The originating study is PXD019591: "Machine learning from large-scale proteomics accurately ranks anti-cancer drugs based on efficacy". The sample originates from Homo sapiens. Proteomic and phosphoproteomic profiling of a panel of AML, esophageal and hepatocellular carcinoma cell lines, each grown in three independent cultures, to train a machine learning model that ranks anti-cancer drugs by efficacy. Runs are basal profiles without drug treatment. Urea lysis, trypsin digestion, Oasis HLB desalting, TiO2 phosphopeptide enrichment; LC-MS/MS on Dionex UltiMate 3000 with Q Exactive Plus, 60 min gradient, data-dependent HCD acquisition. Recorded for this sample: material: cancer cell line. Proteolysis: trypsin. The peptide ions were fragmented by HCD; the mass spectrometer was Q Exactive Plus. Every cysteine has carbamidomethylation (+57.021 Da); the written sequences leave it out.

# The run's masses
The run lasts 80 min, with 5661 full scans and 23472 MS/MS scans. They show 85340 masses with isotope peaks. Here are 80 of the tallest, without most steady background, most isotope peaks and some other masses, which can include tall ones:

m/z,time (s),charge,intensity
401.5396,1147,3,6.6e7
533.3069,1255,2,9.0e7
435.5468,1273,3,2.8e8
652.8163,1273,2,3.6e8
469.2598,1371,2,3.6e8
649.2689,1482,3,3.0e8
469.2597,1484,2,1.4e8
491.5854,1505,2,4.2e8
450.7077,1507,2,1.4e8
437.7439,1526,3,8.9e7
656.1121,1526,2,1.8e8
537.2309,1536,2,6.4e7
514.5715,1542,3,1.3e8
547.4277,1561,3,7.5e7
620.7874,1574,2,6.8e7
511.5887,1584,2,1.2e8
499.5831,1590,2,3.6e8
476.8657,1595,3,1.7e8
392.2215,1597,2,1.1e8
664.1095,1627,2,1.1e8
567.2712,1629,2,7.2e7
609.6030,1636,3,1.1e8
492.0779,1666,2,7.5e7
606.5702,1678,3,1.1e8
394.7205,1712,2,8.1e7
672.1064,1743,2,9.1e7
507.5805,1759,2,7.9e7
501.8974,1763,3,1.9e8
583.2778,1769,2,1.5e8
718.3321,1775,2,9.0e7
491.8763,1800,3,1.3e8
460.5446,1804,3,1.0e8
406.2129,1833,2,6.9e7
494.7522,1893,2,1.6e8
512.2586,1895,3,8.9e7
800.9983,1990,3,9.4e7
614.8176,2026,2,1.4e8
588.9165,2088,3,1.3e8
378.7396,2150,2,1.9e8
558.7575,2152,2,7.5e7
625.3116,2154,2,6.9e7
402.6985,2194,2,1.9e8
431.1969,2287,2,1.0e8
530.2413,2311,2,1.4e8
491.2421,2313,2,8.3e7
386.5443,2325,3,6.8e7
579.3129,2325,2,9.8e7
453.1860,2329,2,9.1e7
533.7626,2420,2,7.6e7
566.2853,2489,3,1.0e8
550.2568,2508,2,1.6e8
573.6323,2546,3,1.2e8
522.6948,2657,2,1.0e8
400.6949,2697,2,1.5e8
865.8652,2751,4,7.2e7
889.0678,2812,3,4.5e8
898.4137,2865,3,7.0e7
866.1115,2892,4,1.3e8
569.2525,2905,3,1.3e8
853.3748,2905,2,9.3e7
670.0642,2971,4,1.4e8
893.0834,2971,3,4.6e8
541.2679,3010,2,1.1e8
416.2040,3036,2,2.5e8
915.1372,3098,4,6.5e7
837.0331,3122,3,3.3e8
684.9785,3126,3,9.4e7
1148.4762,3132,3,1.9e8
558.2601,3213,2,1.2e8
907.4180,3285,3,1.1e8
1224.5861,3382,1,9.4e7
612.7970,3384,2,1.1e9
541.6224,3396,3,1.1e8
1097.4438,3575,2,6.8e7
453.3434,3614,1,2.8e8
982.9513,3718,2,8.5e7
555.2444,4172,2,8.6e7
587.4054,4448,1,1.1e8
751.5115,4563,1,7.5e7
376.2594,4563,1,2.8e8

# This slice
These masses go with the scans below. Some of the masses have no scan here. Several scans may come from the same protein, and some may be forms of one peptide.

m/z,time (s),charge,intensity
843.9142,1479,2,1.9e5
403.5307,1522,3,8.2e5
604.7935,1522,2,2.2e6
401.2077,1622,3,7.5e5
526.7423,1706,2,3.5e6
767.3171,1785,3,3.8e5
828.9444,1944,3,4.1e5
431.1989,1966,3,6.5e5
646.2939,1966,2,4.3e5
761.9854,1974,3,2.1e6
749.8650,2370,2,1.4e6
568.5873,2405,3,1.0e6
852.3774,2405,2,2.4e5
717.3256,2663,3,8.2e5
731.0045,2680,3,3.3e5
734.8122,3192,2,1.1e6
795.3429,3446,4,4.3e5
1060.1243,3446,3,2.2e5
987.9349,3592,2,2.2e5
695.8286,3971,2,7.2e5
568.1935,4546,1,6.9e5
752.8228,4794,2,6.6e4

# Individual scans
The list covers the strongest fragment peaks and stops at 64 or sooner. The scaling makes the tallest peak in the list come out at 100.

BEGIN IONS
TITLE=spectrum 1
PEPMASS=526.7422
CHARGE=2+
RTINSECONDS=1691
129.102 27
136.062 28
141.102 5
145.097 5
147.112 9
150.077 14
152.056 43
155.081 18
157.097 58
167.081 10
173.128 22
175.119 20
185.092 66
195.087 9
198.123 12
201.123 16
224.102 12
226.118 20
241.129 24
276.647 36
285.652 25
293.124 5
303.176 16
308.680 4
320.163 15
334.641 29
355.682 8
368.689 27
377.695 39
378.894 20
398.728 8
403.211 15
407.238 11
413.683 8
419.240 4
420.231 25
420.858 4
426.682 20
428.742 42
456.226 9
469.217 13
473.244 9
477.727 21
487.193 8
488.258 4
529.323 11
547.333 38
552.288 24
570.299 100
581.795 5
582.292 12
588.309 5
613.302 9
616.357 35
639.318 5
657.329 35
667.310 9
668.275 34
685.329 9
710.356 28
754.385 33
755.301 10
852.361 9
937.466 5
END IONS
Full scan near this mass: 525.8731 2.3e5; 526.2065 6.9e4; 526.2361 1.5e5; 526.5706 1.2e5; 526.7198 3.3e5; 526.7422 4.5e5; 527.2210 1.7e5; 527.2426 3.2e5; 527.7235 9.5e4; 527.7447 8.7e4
Matched peaks:
175.119 y1
303.176 y2
668.275 y5
334.641 y5^2
755.301 y6
852.361 y7
426.682 y7^2
201.123 b2
473.244 y4-H3PO4
570.299 y5-H3PO4
285.652 y5-H3PO4^2
657.329 y6-H3PO4
754.385 y7-H3PO4
377.695 y7-H3PO4^2
173.128 a2
Suggested sequence: LSPSPTS(+79.97)QR
Probability: 0.55
Close rivals: LSPSPT(+79.97)SQR 0.40
Positional isomers that this scan does not fully resolve.

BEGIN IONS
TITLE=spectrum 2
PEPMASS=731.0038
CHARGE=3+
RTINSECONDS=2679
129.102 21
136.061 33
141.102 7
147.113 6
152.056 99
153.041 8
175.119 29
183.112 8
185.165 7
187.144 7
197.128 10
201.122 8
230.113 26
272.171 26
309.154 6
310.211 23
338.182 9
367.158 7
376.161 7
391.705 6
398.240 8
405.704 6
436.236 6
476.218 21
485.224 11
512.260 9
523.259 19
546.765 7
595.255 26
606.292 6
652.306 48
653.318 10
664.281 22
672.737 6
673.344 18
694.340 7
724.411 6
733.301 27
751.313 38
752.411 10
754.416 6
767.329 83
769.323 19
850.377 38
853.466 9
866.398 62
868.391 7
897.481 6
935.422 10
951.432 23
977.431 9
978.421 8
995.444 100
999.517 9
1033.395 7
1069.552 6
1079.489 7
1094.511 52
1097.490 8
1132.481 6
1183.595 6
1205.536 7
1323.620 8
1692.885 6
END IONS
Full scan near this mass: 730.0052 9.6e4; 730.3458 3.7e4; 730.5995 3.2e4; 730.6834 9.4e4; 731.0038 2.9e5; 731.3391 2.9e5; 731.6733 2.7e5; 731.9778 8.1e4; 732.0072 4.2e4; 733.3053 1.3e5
Matched peaks:
175.119 y1
338.182 y2
523.259 y4
652.306 y5
767.329 y6
866.398 y7
995.444 y8
1094.511 y9
1323.620 y11
595.255 b5
769.323 b7
868.391 b8
485.224 b9^2
1097.490 b10
977.431 y8-H2O
978.421 y8-NH3
1205.536 y10-NH3
664.281 b6-H2O
751.313 b7-H2O
376.161 b7-H2O^2
850.377 b8-H2O
951.432 b9-H2O
436.236 b9-H3PO4^2
476.218 b9-H2O^2
999.517 b10-H3PO4
1079.489 b10-H2O
183.112 internal TV-H2O
201.122 internal TV
230.113 internal TQ
Suggested sequence: RAS(+79.97)TVSSVTQVEVDENAYR
Probability: 0.70
Close rivals: RAST(+79.97)VSSVTQVEVDENAYR 0.30
Positional isomers that this scan does not fully resolve.

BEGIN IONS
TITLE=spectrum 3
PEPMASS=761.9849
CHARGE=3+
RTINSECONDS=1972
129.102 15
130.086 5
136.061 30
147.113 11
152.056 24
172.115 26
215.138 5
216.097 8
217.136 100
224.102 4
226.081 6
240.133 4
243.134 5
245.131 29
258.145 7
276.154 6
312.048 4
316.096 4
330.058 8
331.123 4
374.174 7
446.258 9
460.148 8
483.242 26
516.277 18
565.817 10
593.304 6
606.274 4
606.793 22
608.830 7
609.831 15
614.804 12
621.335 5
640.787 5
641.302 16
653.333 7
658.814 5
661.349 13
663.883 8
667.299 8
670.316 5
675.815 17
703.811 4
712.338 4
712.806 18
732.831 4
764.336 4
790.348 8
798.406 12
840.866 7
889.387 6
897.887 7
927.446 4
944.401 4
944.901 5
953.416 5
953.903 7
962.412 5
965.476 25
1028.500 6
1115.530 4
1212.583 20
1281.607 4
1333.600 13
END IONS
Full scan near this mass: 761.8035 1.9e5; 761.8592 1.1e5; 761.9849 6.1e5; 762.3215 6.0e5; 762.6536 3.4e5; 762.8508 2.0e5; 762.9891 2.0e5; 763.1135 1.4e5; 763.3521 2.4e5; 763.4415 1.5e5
Matched peaks:
147.113 y1
276.154 y2
446.258 y4
661.349 y6
798.406 y7
927.446 y8
1028.500 y9
1115.530 y10
1212.583 y11
606.793 y11^2
245.131 b2
374.174 b3
129.102 y1-H2O
130.086 y1-NH3
258.145 y2-H2O
1281.607 y12-H3PO4
641.302 y12-H3PO4^2
217.136 a2
331.123 internal NTD
Suggested sequence: MLENTDNSS(+79.97)PSTEHSQGLEK
Probability: 0.95
Close rivals: none in contention

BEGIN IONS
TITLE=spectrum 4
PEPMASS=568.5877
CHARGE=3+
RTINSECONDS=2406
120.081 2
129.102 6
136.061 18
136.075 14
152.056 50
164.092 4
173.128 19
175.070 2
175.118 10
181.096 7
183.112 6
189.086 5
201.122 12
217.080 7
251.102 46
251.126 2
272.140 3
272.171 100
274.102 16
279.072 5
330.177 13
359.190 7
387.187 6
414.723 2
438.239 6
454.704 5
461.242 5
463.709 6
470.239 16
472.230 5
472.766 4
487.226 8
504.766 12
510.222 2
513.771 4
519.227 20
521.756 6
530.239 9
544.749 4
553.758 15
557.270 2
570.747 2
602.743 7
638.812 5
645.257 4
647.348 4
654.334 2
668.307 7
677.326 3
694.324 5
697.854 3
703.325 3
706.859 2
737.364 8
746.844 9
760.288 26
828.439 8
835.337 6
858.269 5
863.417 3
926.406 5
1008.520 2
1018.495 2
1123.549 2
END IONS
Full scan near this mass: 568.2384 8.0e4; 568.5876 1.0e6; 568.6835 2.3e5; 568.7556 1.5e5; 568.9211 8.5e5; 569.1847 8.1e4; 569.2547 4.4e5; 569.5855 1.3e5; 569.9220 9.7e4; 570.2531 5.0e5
Matched peaks:
175.118 y1
272.171 y2
926.406 y7
463.709 y7^2
602.743 y9^2
201.122 b2
387.187 b4
828.439 y7-H3PO4
414.723 y7-H3PO4^2
454.704 y7-H2O^2
553.758 y9-H3PO4^2
570.747 y9-CH4SO^2
638.812 y11-H3PO4^2
703.325 y12-H3PO4^2
746.844 y13-H3PO4^2
183.112 b2-H2O
173.128 a2
359.190 a4
274.102 internal SEG
Suggested sequence: ISEGLPT(+79.97)PTKM(+15.99)T(+79.97)PR
Probability: 0.90
Close rivals: ISEGLPT(+79.97)PT(+79.97)KM(+15.99)TPR 0.10
Positional isomers that this scan does not fully resolve.

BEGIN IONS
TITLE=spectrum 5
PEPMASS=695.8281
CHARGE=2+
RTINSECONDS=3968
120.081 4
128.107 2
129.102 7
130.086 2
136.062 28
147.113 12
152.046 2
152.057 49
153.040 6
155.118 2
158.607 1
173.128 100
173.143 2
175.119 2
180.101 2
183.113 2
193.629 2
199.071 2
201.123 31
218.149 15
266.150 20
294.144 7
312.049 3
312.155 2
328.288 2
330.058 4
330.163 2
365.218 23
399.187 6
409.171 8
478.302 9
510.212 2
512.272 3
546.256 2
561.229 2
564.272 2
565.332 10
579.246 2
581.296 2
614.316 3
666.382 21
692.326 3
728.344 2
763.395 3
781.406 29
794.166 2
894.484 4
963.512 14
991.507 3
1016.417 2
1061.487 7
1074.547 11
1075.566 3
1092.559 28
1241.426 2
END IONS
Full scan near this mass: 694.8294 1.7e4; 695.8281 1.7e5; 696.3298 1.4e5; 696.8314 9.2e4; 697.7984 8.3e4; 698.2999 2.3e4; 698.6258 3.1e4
Matched peaks:
147.113 y1
218.149 y2
365.218 y3
478.302 y4
565.332 y5
666.382 y6
781.406 y7
894.484 y8
1061.487 y9
201.123 b2
330.163 b3
129.102 y1-H2O
130.086 y1-NH3
763.395 y7-H2O
963.512 y9-H3PO4
1092.559 y10-H3PO4
183.113 b2-H2O
312.155 b3-H2O
399.187 b4-H3PO4
512.272 b5-H3PO4
728.344 b7-H3PO4
173.128 a2
120.081 immonium F
Suggested sequence: SLES(+79.97)LDTSLFAK
Probability: 0.99
Close rivals: none in contention

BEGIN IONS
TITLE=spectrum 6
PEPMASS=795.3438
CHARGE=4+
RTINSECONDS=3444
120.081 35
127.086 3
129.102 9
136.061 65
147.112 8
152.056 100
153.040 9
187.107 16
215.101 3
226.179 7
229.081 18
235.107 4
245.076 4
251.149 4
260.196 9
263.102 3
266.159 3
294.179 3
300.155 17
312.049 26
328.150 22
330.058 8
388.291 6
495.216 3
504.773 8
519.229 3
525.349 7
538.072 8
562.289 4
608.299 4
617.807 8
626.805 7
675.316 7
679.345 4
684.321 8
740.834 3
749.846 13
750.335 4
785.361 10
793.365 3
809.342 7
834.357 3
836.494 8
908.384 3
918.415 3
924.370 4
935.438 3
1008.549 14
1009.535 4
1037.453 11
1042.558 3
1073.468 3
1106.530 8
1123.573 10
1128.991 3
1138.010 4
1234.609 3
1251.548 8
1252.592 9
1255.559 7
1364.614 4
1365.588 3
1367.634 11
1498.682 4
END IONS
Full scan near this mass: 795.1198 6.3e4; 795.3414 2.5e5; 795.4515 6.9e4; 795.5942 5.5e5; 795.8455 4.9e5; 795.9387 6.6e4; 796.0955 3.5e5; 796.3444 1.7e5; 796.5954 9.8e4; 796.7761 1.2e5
Matched peaks:
147.112 y1
260.196 y2
388.291 y3
525.349 y4
1106.530 y9
834.357 y14^2
229.081 b2
328.150 b3
935.438 b8
129.102 y1-H2O
836.494 y7-H3PO4
1008.549 y9-H3PO4
504.773 y9-H3PO4^2
1123.573 y10-H3PO4
562.289 y10-H3PO4^2
626.805 y11-H3PO4^2
1367.634 y12-H3PO4
684.321 y12-H3PO4^2
1498.682 y13-H3PO4
749.846 y13-H3PO4^2
785.361 y14-H3PO4^2
1073.468 y20-H3PO4^2
300.155 a3
187.107 internal DV-CO
215.101 internal DV
235.107 internal DF-CO
245.076 internal ED
251.149 internal LH
263.102 internal DF
266.159 internal HK
495.216 internal DLHE
120.081 immonium F
Suggested sequence: (+42.01)-ADVLDLHEAGGEDFAMDEDGDES(+79.97)IHKLK
Probability: 0.99
Close rivals: none in contention

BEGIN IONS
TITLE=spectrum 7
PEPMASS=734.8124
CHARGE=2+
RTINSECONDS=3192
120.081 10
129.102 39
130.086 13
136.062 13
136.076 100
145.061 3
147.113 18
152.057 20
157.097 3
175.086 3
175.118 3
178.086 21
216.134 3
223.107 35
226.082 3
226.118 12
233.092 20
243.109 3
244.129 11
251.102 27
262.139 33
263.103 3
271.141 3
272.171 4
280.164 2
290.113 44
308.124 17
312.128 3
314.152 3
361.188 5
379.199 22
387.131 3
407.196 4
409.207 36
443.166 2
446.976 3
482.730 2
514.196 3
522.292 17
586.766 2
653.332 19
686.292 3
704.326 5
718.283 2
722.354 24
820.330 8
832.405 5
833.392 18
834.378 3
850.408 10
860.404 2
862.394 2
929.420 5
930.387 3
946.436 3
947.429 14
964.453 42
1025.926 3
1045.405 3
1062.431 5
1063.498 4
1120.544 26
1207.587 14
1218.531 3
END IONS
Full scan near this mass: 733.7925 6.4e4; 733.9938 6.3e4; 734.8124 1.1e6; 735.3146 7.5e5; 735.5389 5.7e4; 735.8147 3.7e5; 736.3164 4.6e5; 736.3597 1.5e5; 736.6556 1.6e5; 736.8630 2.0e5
Matched peaks:
147.113 y1
262.139 y2
409.207 y3
522.292 y4
653.332 y5
820.330 y6
1062.431 y8
1218.531 y10
251.102 b2
308.124 b3
407.196 b4
129.102 y1-H2O
130.086 y1-NH3
244.129 y2-H2O
722.354 y6-H3PO4
850.408 y7-H3PO4
964.453 y8-H3PO4
1045.405 y8-NH3
482.730 y8-H3PO4^2
1120.544 y10-H3PO4
1207.587 y11-H3PO4
233.092 b2-H2O
290.113 b3-H2O
223.107 a2
379.199 a4
145.061 internal SG
157.097 internal GV
243.109 internal NQ
263.103 internal FD
271.141 internal GVN
120.081 immonium F
136.076 immonium Y
Suggested sequence: YSGVNQS(+79.97)MLFDK
Probability: 0.99
Close rivals: none in contention

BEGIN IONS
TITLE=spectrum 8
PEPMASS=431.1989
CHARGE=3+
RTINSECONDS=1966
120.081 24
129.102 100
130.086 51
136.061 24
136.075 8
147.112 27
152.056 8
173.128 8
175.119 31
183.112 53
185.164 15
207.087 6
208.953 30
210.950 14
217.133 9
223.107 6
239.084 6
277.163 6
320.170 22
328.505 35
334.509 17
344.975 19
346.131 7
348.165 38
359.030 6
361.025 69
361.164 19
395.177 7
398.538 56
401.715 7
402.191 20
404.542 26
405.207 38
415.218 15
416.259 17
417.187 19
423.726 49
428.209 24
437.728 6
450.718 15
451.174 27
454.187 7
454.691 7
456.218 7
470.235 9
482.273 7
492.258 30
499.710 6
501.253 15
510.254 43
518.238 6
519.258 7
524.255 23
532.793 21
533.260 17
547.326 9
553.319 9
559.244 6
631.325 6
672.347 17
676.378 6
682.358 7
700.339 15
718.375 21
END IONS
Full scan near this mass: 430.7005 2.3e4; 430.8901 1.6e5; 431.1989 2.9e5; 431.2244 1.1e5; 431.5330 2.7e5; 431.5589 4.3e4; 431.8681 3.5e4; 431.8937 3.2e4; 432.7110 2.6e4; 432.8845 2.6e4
Matched peaks:
147.112 y1
547.326 y4
676.378 y5
361.164 y8^3
348.165 b3
451.174 b7^2
499.710 b8^2
129.102 y1-H2O
130.086 y1-NH3
423.726 y7-H3PO4^2
492.258 y8-H3PO4^2
417.187 b4-H3PO4
518.238 b5-H3PO4
402.191 b7-H3PO4^2
450.718 b8-H3PO4^2
524.255 b9-H3PO4^2
183.112 a2
320.170 a3
398.538 prec-H3PO4^3
120.081 immonium F
Suggested sequence: (-17.03)-QVHS(+79.97)TERPFK
Probability: 0.85
Close rivals: (-17.03)-QVHST(+79.97)ERPFK 0.15
Positional isomers that this scan does not fully resolve.

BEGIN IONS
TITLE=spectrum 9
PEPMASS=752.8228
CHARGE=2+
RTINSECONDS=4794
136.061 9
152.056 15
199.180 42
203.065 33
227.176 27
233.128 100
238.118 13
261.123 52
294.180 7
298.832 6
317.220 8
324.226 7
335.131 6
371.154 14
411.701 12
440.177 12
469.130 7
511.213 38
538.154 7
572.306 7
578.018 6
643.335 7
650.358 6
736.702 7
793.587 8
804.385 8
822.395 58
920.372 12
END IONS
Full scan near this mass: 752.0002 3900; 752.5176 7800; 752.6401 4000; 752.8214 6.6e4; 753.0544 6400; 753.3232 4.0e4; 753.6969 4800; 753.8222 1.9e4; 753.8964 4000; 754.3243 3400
Matched peaks:
469.130 y4
227.176 b2
324.226 b3
203.065 y2-H3PO4
371.154 y4-H3PO4
538.154 y5-H3PO4
920.372 y9-H3PO4
199.180 a2
572.306 internal PYPTL
Suggested sequence: LLPYPTLAS(+79.97)PAS(+79.97)D
Probability: 0.95
Close rivals: LLPYPT(+79.97)LASPAS(+79.97)D 0.05
Positional isomers that this scan does not fully resolve.

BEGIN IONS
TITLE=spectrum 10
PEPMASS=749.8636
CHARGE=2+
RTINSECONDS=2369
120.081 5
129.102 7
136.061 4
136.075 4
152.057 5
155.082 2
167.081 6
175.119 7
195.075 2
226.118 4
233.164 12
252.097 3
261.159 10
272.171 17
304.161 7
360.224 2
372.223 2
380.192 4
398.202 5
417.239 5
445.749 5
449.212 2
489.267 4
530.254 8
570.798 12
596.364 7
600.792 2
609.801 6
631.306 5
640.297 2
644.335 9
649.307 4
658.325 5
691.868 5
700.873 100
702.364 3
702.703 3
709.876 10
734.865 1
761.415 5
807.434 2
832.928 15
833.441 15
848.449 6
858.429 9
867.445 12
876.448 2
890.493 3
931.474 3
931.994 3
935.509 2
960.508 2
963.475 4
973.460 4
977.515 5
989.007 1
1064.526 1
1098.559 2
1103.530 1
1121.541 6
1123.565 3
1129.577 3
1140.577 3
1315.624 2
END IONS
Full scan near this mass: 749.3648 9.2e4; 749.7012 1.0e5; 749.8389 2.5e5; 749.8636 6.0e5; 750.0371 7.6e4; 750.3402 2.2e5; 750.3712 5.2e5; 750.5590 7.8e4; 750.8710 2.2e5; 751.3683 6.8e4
Matched peaks:
175.119 y1
272.171 y2
596.364 y5
261.159 b2
417.239 y8-H3PO4^2
890.493 y9-H3PO4
445.749 y9-H3PO4^2
977.515 y10-H3PO4
489.267 y10-H3PO4^2
1140.577 y11-H3PO4
570.798 y11-H3PO4^2
644.335 y12-H3PO4^2
973.460 b10-H3PO4
1129.577 b11-H3PO4
233.164 a2
700.873 prec-H3PO4^2
155.082 internal GP
226.118 internal GPA
120.081 immonium F
136.075 immonium Y
Suggested sequence: IFYSGPAS(+79.97)PARPR
Probability: 0.99
Close rivals: none in contention

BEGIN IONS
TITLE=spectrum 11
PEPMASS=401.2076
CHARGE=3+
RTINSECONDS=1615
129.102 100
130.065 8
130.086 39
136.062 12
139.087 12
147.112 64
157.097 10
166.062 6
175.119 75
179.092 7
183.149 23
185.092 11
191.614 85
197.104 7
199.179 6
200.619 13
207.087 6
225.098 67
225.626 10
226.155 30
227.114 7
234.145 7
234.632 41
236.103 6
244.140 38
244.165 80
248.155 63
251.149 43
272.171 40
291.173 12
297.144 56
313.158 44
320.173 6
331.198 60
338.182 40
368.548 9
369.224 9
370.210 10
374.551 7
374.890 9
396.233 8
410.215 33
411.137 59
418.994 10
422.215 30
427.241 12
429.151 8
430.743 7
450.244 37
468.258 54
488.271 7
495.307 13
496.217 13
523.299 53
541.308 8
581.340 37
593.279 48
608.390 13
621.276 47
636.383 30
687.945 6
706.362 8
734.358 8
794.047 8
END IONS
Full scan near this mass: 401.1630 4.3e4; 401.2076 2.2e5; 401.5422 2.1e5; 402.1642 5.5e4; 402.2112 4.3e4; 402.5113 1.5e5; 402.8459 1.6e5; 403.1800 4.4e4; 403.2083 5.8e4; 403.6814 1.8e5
Matched peaks:
147.112 y1
244.165 y2
331.198 y3
468.258 y4
234.632 y4^2
581.340 y5
291.173 y5^2
244.140 b2
411.137 b3
621.276 b5
734.358 b6
129.102 y1-H2O
130.086 y1-NH3
226.155 y2-H2O
157.097 y3-H2O^2
450.244 y4-H2O
225.626 y4-H2O^2
227.114 b2-NH3
313.158 b3-H3PO4
410.215 b4-H3PO4
523.299 b5-H3PO4
636.383 b6-H3PO4
430.743 b8-H3PO4^2
593.279 a5
706.362 a6
368.548 prec-H3PO4^3
185.092 internal SP
197.104 internal HS-CO
207.087 internal HS-H2O
225.098 internal HS
251.149 internal IH
320.173 internal IHS-H2O
338.182 internal IHS
Suggested sequence: SRS(+79.97)PIIHSPK
Probability: 0.99
Close rivals: none in contention

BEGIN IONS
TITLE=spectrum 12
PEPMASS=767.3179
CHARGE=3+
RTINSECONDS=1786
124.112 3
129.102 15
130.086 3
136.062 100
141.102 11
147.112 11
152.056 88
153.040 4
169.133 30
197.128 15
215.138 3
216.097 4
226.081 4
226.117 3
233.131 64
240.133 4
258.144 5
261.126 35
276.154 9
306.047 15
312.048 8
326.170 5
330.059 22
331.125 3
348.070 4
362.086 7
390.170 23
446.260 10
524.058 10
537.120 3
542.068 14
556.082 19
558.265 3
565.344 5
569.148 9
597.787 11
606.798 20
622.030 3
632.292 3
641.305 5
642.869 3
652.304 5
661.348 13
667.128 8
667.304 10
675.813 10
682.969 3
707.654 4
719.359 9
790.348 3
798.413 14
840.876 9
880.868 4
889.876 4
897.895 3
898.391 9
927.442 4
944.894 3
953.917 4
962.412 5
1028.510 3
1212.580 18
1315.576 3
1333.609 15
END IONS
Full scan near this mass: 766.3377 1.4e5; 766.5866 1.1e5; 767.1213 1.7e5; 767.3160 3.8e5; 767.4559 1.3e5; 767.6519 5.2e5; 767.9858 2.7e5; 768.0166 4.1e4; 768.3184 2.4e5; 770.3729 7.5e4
Compared with scan 3, this peptide measures about 16.00 Da heavier. Recurring here: that scan's y2, y4, y6, y7, y8, y9, y11 and y11^2. Moved by the same mass: that scan's b2 to 261.126, b3 to 390.170.
Matched peaks:
147.112 y1
276.154 y2
446.260 y4
661.348 y6
798.413 y7
927.442 y8
1028.510 y9
558.265 y10^2
1212.580 y11
606.798 y11^2
261.126 b2
390.170 b3
129.102 y1-H2O
130.086 y1-NH3
258.144 y2-H2O
597.787 y11-H2O^2
641.305 y12-H3PO4^2
889.876 y16-H2O^2
197.128 b2-CH4SO
326.170 b3-CH4SO
233.131 a2
331.125 internal NTD
Suggested sequence: M(+15.99)LENTDNSS(+79.97)PSTEHSQGLEK
Probability: 0.95
Close rivals: none in contention

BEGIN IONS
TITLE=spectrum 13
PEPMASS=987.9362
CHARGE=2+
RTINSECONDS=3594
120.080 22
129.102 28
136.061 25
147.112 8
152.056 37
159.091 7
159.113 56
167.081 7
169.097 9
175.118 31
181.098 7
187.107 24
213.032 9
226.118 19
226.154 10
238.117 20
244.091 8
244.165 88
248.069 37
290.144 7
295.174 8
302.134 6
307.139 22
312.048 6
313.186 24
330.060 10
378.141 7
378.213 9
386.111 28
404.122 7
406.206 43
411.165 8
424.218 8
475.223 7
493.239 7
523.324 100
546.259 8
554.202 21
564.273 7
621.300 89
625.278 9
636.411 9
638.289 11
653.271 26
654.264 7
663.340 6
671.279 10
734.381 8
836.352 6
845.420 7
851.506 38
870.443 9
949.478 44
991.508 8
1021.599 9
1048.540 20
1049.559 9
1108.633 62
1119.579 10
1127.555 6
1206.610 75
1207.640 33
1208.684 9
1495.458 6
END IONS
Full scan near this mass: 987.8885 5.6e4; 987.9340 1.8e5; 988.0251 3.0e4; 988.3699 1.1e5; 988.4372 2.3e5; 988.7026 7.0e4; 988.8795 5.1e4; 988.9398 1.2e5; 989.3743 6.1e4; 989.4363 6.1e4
Matched peaks:
147.112 y1
244.165 y2
411.165 y3
621.300 y5
734.381 y6
949.478 y8
1048.540 y9
1119.579 y10
1206.610 y11
248.069 b2
129.102 y1-H2O
226.154 y2-H2O
313.186 y3-H3PO4
523.324 y5-H3PO4
636.411 y6-H3PO4
845.420 y7-NH3
1021.599 y10-H3PO4
1108.633 y11-H3PO4
404.122 b4-H3PO4
671.279 b7-H3PO4
159.113 internal VS-CO
169.097 internal PA
187.107 internal VS
378.141 internal PLS(+79.97)
Suggested sequence: SCSS(+79.97)PAVSAVSQLPLS(+79.97)PK
Probability: 0.75
Close rivals: SCS(+79.97)SPAVSAVSQLPLS(+79.97)PK 0.20
Positional isomers that this scan does not fully resolve.

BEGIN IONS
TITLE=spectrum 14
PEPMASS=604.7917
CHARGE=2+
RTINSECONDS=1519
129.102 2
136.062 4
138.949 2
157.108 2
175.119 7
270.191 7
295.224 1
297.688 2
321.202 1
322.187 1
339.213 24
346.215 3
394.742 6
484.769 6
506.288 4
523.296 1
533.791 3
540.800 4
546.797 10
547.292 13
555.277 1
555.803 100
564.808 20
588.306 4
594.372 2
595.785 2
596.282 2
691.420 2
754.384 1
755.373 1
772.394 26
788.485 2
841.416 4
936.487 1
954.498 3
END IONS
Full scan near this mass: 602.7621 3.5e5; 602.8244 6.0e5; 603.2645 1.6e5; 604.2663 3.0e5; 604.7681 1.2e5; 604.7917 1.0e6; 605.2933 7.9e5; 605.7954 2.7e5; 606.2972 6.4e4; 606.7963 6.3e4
Matched peaks:
175.119 y1
588.306 y5
772.394 y7
270.191 b2
157.108 y1-H2O
754.384 y7-H2O
755.373 y7-NH3
841.416 y8-H3PO4
954.498 y9-H3PO4
339.213 b3-H3PO4
523.296 b5-H3PO4
936.487 b9-H3PO4
555.803 prec-H3PO4^2
595.785 prec-H2O^2
596.282 prec-NH3^2
Suggested sequence: RLS(+79.97)PSPTSQR
Probability: 0.99
Close rivals: none in contention

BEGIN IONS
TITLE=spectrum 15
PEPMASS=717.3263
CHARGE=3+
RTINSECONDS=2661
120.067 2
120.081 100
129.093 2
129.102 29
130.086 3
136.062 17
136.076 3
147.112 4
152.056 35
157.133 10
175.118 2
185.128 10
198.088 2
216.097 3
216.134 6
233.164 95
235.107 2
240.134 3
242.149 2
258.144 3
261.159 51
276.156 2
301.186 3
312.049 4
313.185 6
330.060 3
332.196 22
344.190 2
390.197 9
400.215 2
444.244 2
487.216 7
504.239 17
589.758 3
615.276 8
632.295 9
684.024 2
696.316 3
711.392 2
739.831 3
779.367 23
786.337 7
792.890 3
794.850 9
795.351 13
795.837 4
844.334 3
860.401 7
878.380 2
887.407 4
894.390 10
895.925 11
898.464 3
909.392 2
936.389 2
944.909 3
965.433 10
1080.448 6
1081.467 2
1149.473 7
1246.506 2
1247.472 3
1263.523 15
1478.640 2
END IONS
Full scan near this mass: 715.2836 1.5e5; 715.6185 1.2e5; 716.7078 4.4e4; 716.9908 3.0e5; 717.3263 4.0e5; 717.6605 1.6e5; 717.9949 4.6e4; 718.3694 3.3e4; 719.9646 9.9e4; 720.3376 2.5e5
Matched peaks:
147.112 y1
276.156 y2
390.197 y3
504.239 y4
632.295 y5
779.367 y6
894.390 y7
965.433 y8
1080.448 y9
1247.472 y10
909.392 y15^2
944.909 y16^2
261.159 b2
332.196 b3
129.102 y1-H2O
130.086 y1-NH3
258.144 y2-H2O
487.216 y4-NH3
615.276 y5-NH3
1149.473 y10-H3PO4
1263.523 y11-H3PO4
696.316 y12-H3PO4^2
1478.640 y13-H3PO4
739.831 y13-H3PO4^2
844.334 y14-NH3^2
860.401 y15-H3PO4^2
895.925 y16-H3PO4^2
936.389 y16-NH3^2
233.164 a2
157.133 internal LA-CO
185.128 internal LA
198.088 internal QS-H2O
216.097 internal QS
216.134 internal SK
242.149 internal LQ
313.185 internal ALQ
344.190 internal QSK
400.215 internal ALQS
120.081 immonium F
Suggested sequence: FLALQSKNS(+79.97)DADFQNNEK isolated at M+1
Probability: 0.98
Close rivals: none in contention

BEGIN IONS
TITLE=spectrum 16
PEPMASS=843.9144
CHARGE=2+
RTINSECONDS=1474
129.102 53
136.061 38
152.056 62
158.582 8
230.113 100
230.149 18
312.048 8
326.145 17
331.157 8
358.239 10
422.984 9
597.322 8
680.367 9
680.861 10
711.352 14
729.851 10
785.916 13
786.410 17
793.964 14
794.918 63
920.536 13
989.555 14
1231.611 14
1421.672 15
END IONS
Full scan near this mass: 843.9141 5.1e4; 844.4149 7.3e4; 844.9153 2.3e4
Matched peaks:
230.113 y2
331.157 y3
230.149 b2
358.239 b3
920.536 b8
1231.611 y12-H3PO4
989.555 b9-H3PO4
680.367 b13-H3PO4^2
794.918 prec-H3PO4^2
Suggested sequence: KTKPPRPDS(+79.97)PATTPN
Probability: 0.85
Close rivals: none in contention

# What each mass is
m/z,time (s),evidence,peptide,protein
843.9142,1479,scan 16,KTKPPRPDS(+79.97)PATTPN,ELF1
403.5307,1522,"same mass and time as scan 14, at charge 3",RLS(+79.97)PSPTSQR,LMNA
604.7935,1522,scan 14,RLS(+79.97)PSPTSQR,LMNA
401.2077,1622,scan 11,SRS(+79.97)PIIHSPK,PCF11
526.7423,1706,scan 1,LSPSPTS(+79.97)QR (site uncertain),LMNA
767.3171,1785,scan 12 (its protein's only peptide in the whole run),M(+15.99)LENTDNSS(+79.97)PSTEHSQGLEK,ZC3HAV1L (rests on one peptide)
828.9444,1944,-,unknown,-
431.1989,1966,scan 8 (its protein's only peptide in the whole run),(-17.03)-QVHS(+79.97)TERPFK (site uncertain),MAZ (rests on one peptide)
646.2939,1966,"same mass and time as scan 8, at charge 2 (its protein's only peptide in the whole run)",(-17.03)-QVHS(+79.97)TERPFK (site uncertain),MAZ (rests on one peptide)
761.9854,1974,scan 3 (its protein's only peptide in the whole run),MLENTDNSS(+79.97)PSTEHSQGLEK,ZC3HAV1L (rests on one peptide)
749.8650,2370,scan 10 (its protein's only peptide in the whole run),IFYSGPAS(+79.97)PARPR,ATAD2 (rests on one peptide)
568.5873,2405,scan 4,ISEGLPT(+79.97)PTKM(+15.99)T(+79.97)PR (site uncertain),RB1
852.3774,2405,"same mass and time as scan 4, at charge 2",ISEGLPT(+79.97)PTKM(+15.99)T(+79.97)PR (site uncertain),RB1
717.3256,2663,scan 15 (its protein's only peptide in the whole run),FLALQSKNS(+79.97)DADFQNNEK isolated at M+1,NSMCE2 (rests on one peptide)
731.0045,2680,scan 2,RAS(+79.97)TVSSVTQVEVDENAYR (site uncertain),NET1
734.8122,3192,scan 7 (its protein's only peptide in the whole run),YSGVNQS(+79.97)MLFDK,ATAD2 (rests on one peptide)
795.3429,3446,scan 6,(+42.01)-ADVLDLHEAGGEDFAMDEDGDES(+79.97)IHKLK,RBM8A
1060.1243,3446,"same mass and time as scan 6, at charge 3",(+42.01)-ADVLDLHEAGGEDFAMDEDGDES(+79.97)IHKLK,RBM8A
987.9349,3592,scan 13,SCSS(+79.97)PAVSAVSQLPLS(+79.97)PK (site uncertain),ICE1
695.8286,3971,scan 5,SLES(+79.97)LDTSLFAK,SF3A3
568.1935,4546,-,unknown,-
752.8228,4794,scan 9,LLPYPTLAS(+79.97)PAS(+79.97)D (site uncertain),TFPT

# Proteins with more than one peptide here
- Scans 1 and 14: 2 peptides of Prelamin-A/C (LMNA, P02545). These scans cover residues 388-397 of its 664 residues.
- Scans 7 and 10: 2 peptides of ATPase family AAA domain-containing protein 2 (ATAD2, Q6PL18). These scans cover residues 164-175 and 320-332 of its 1390 residues.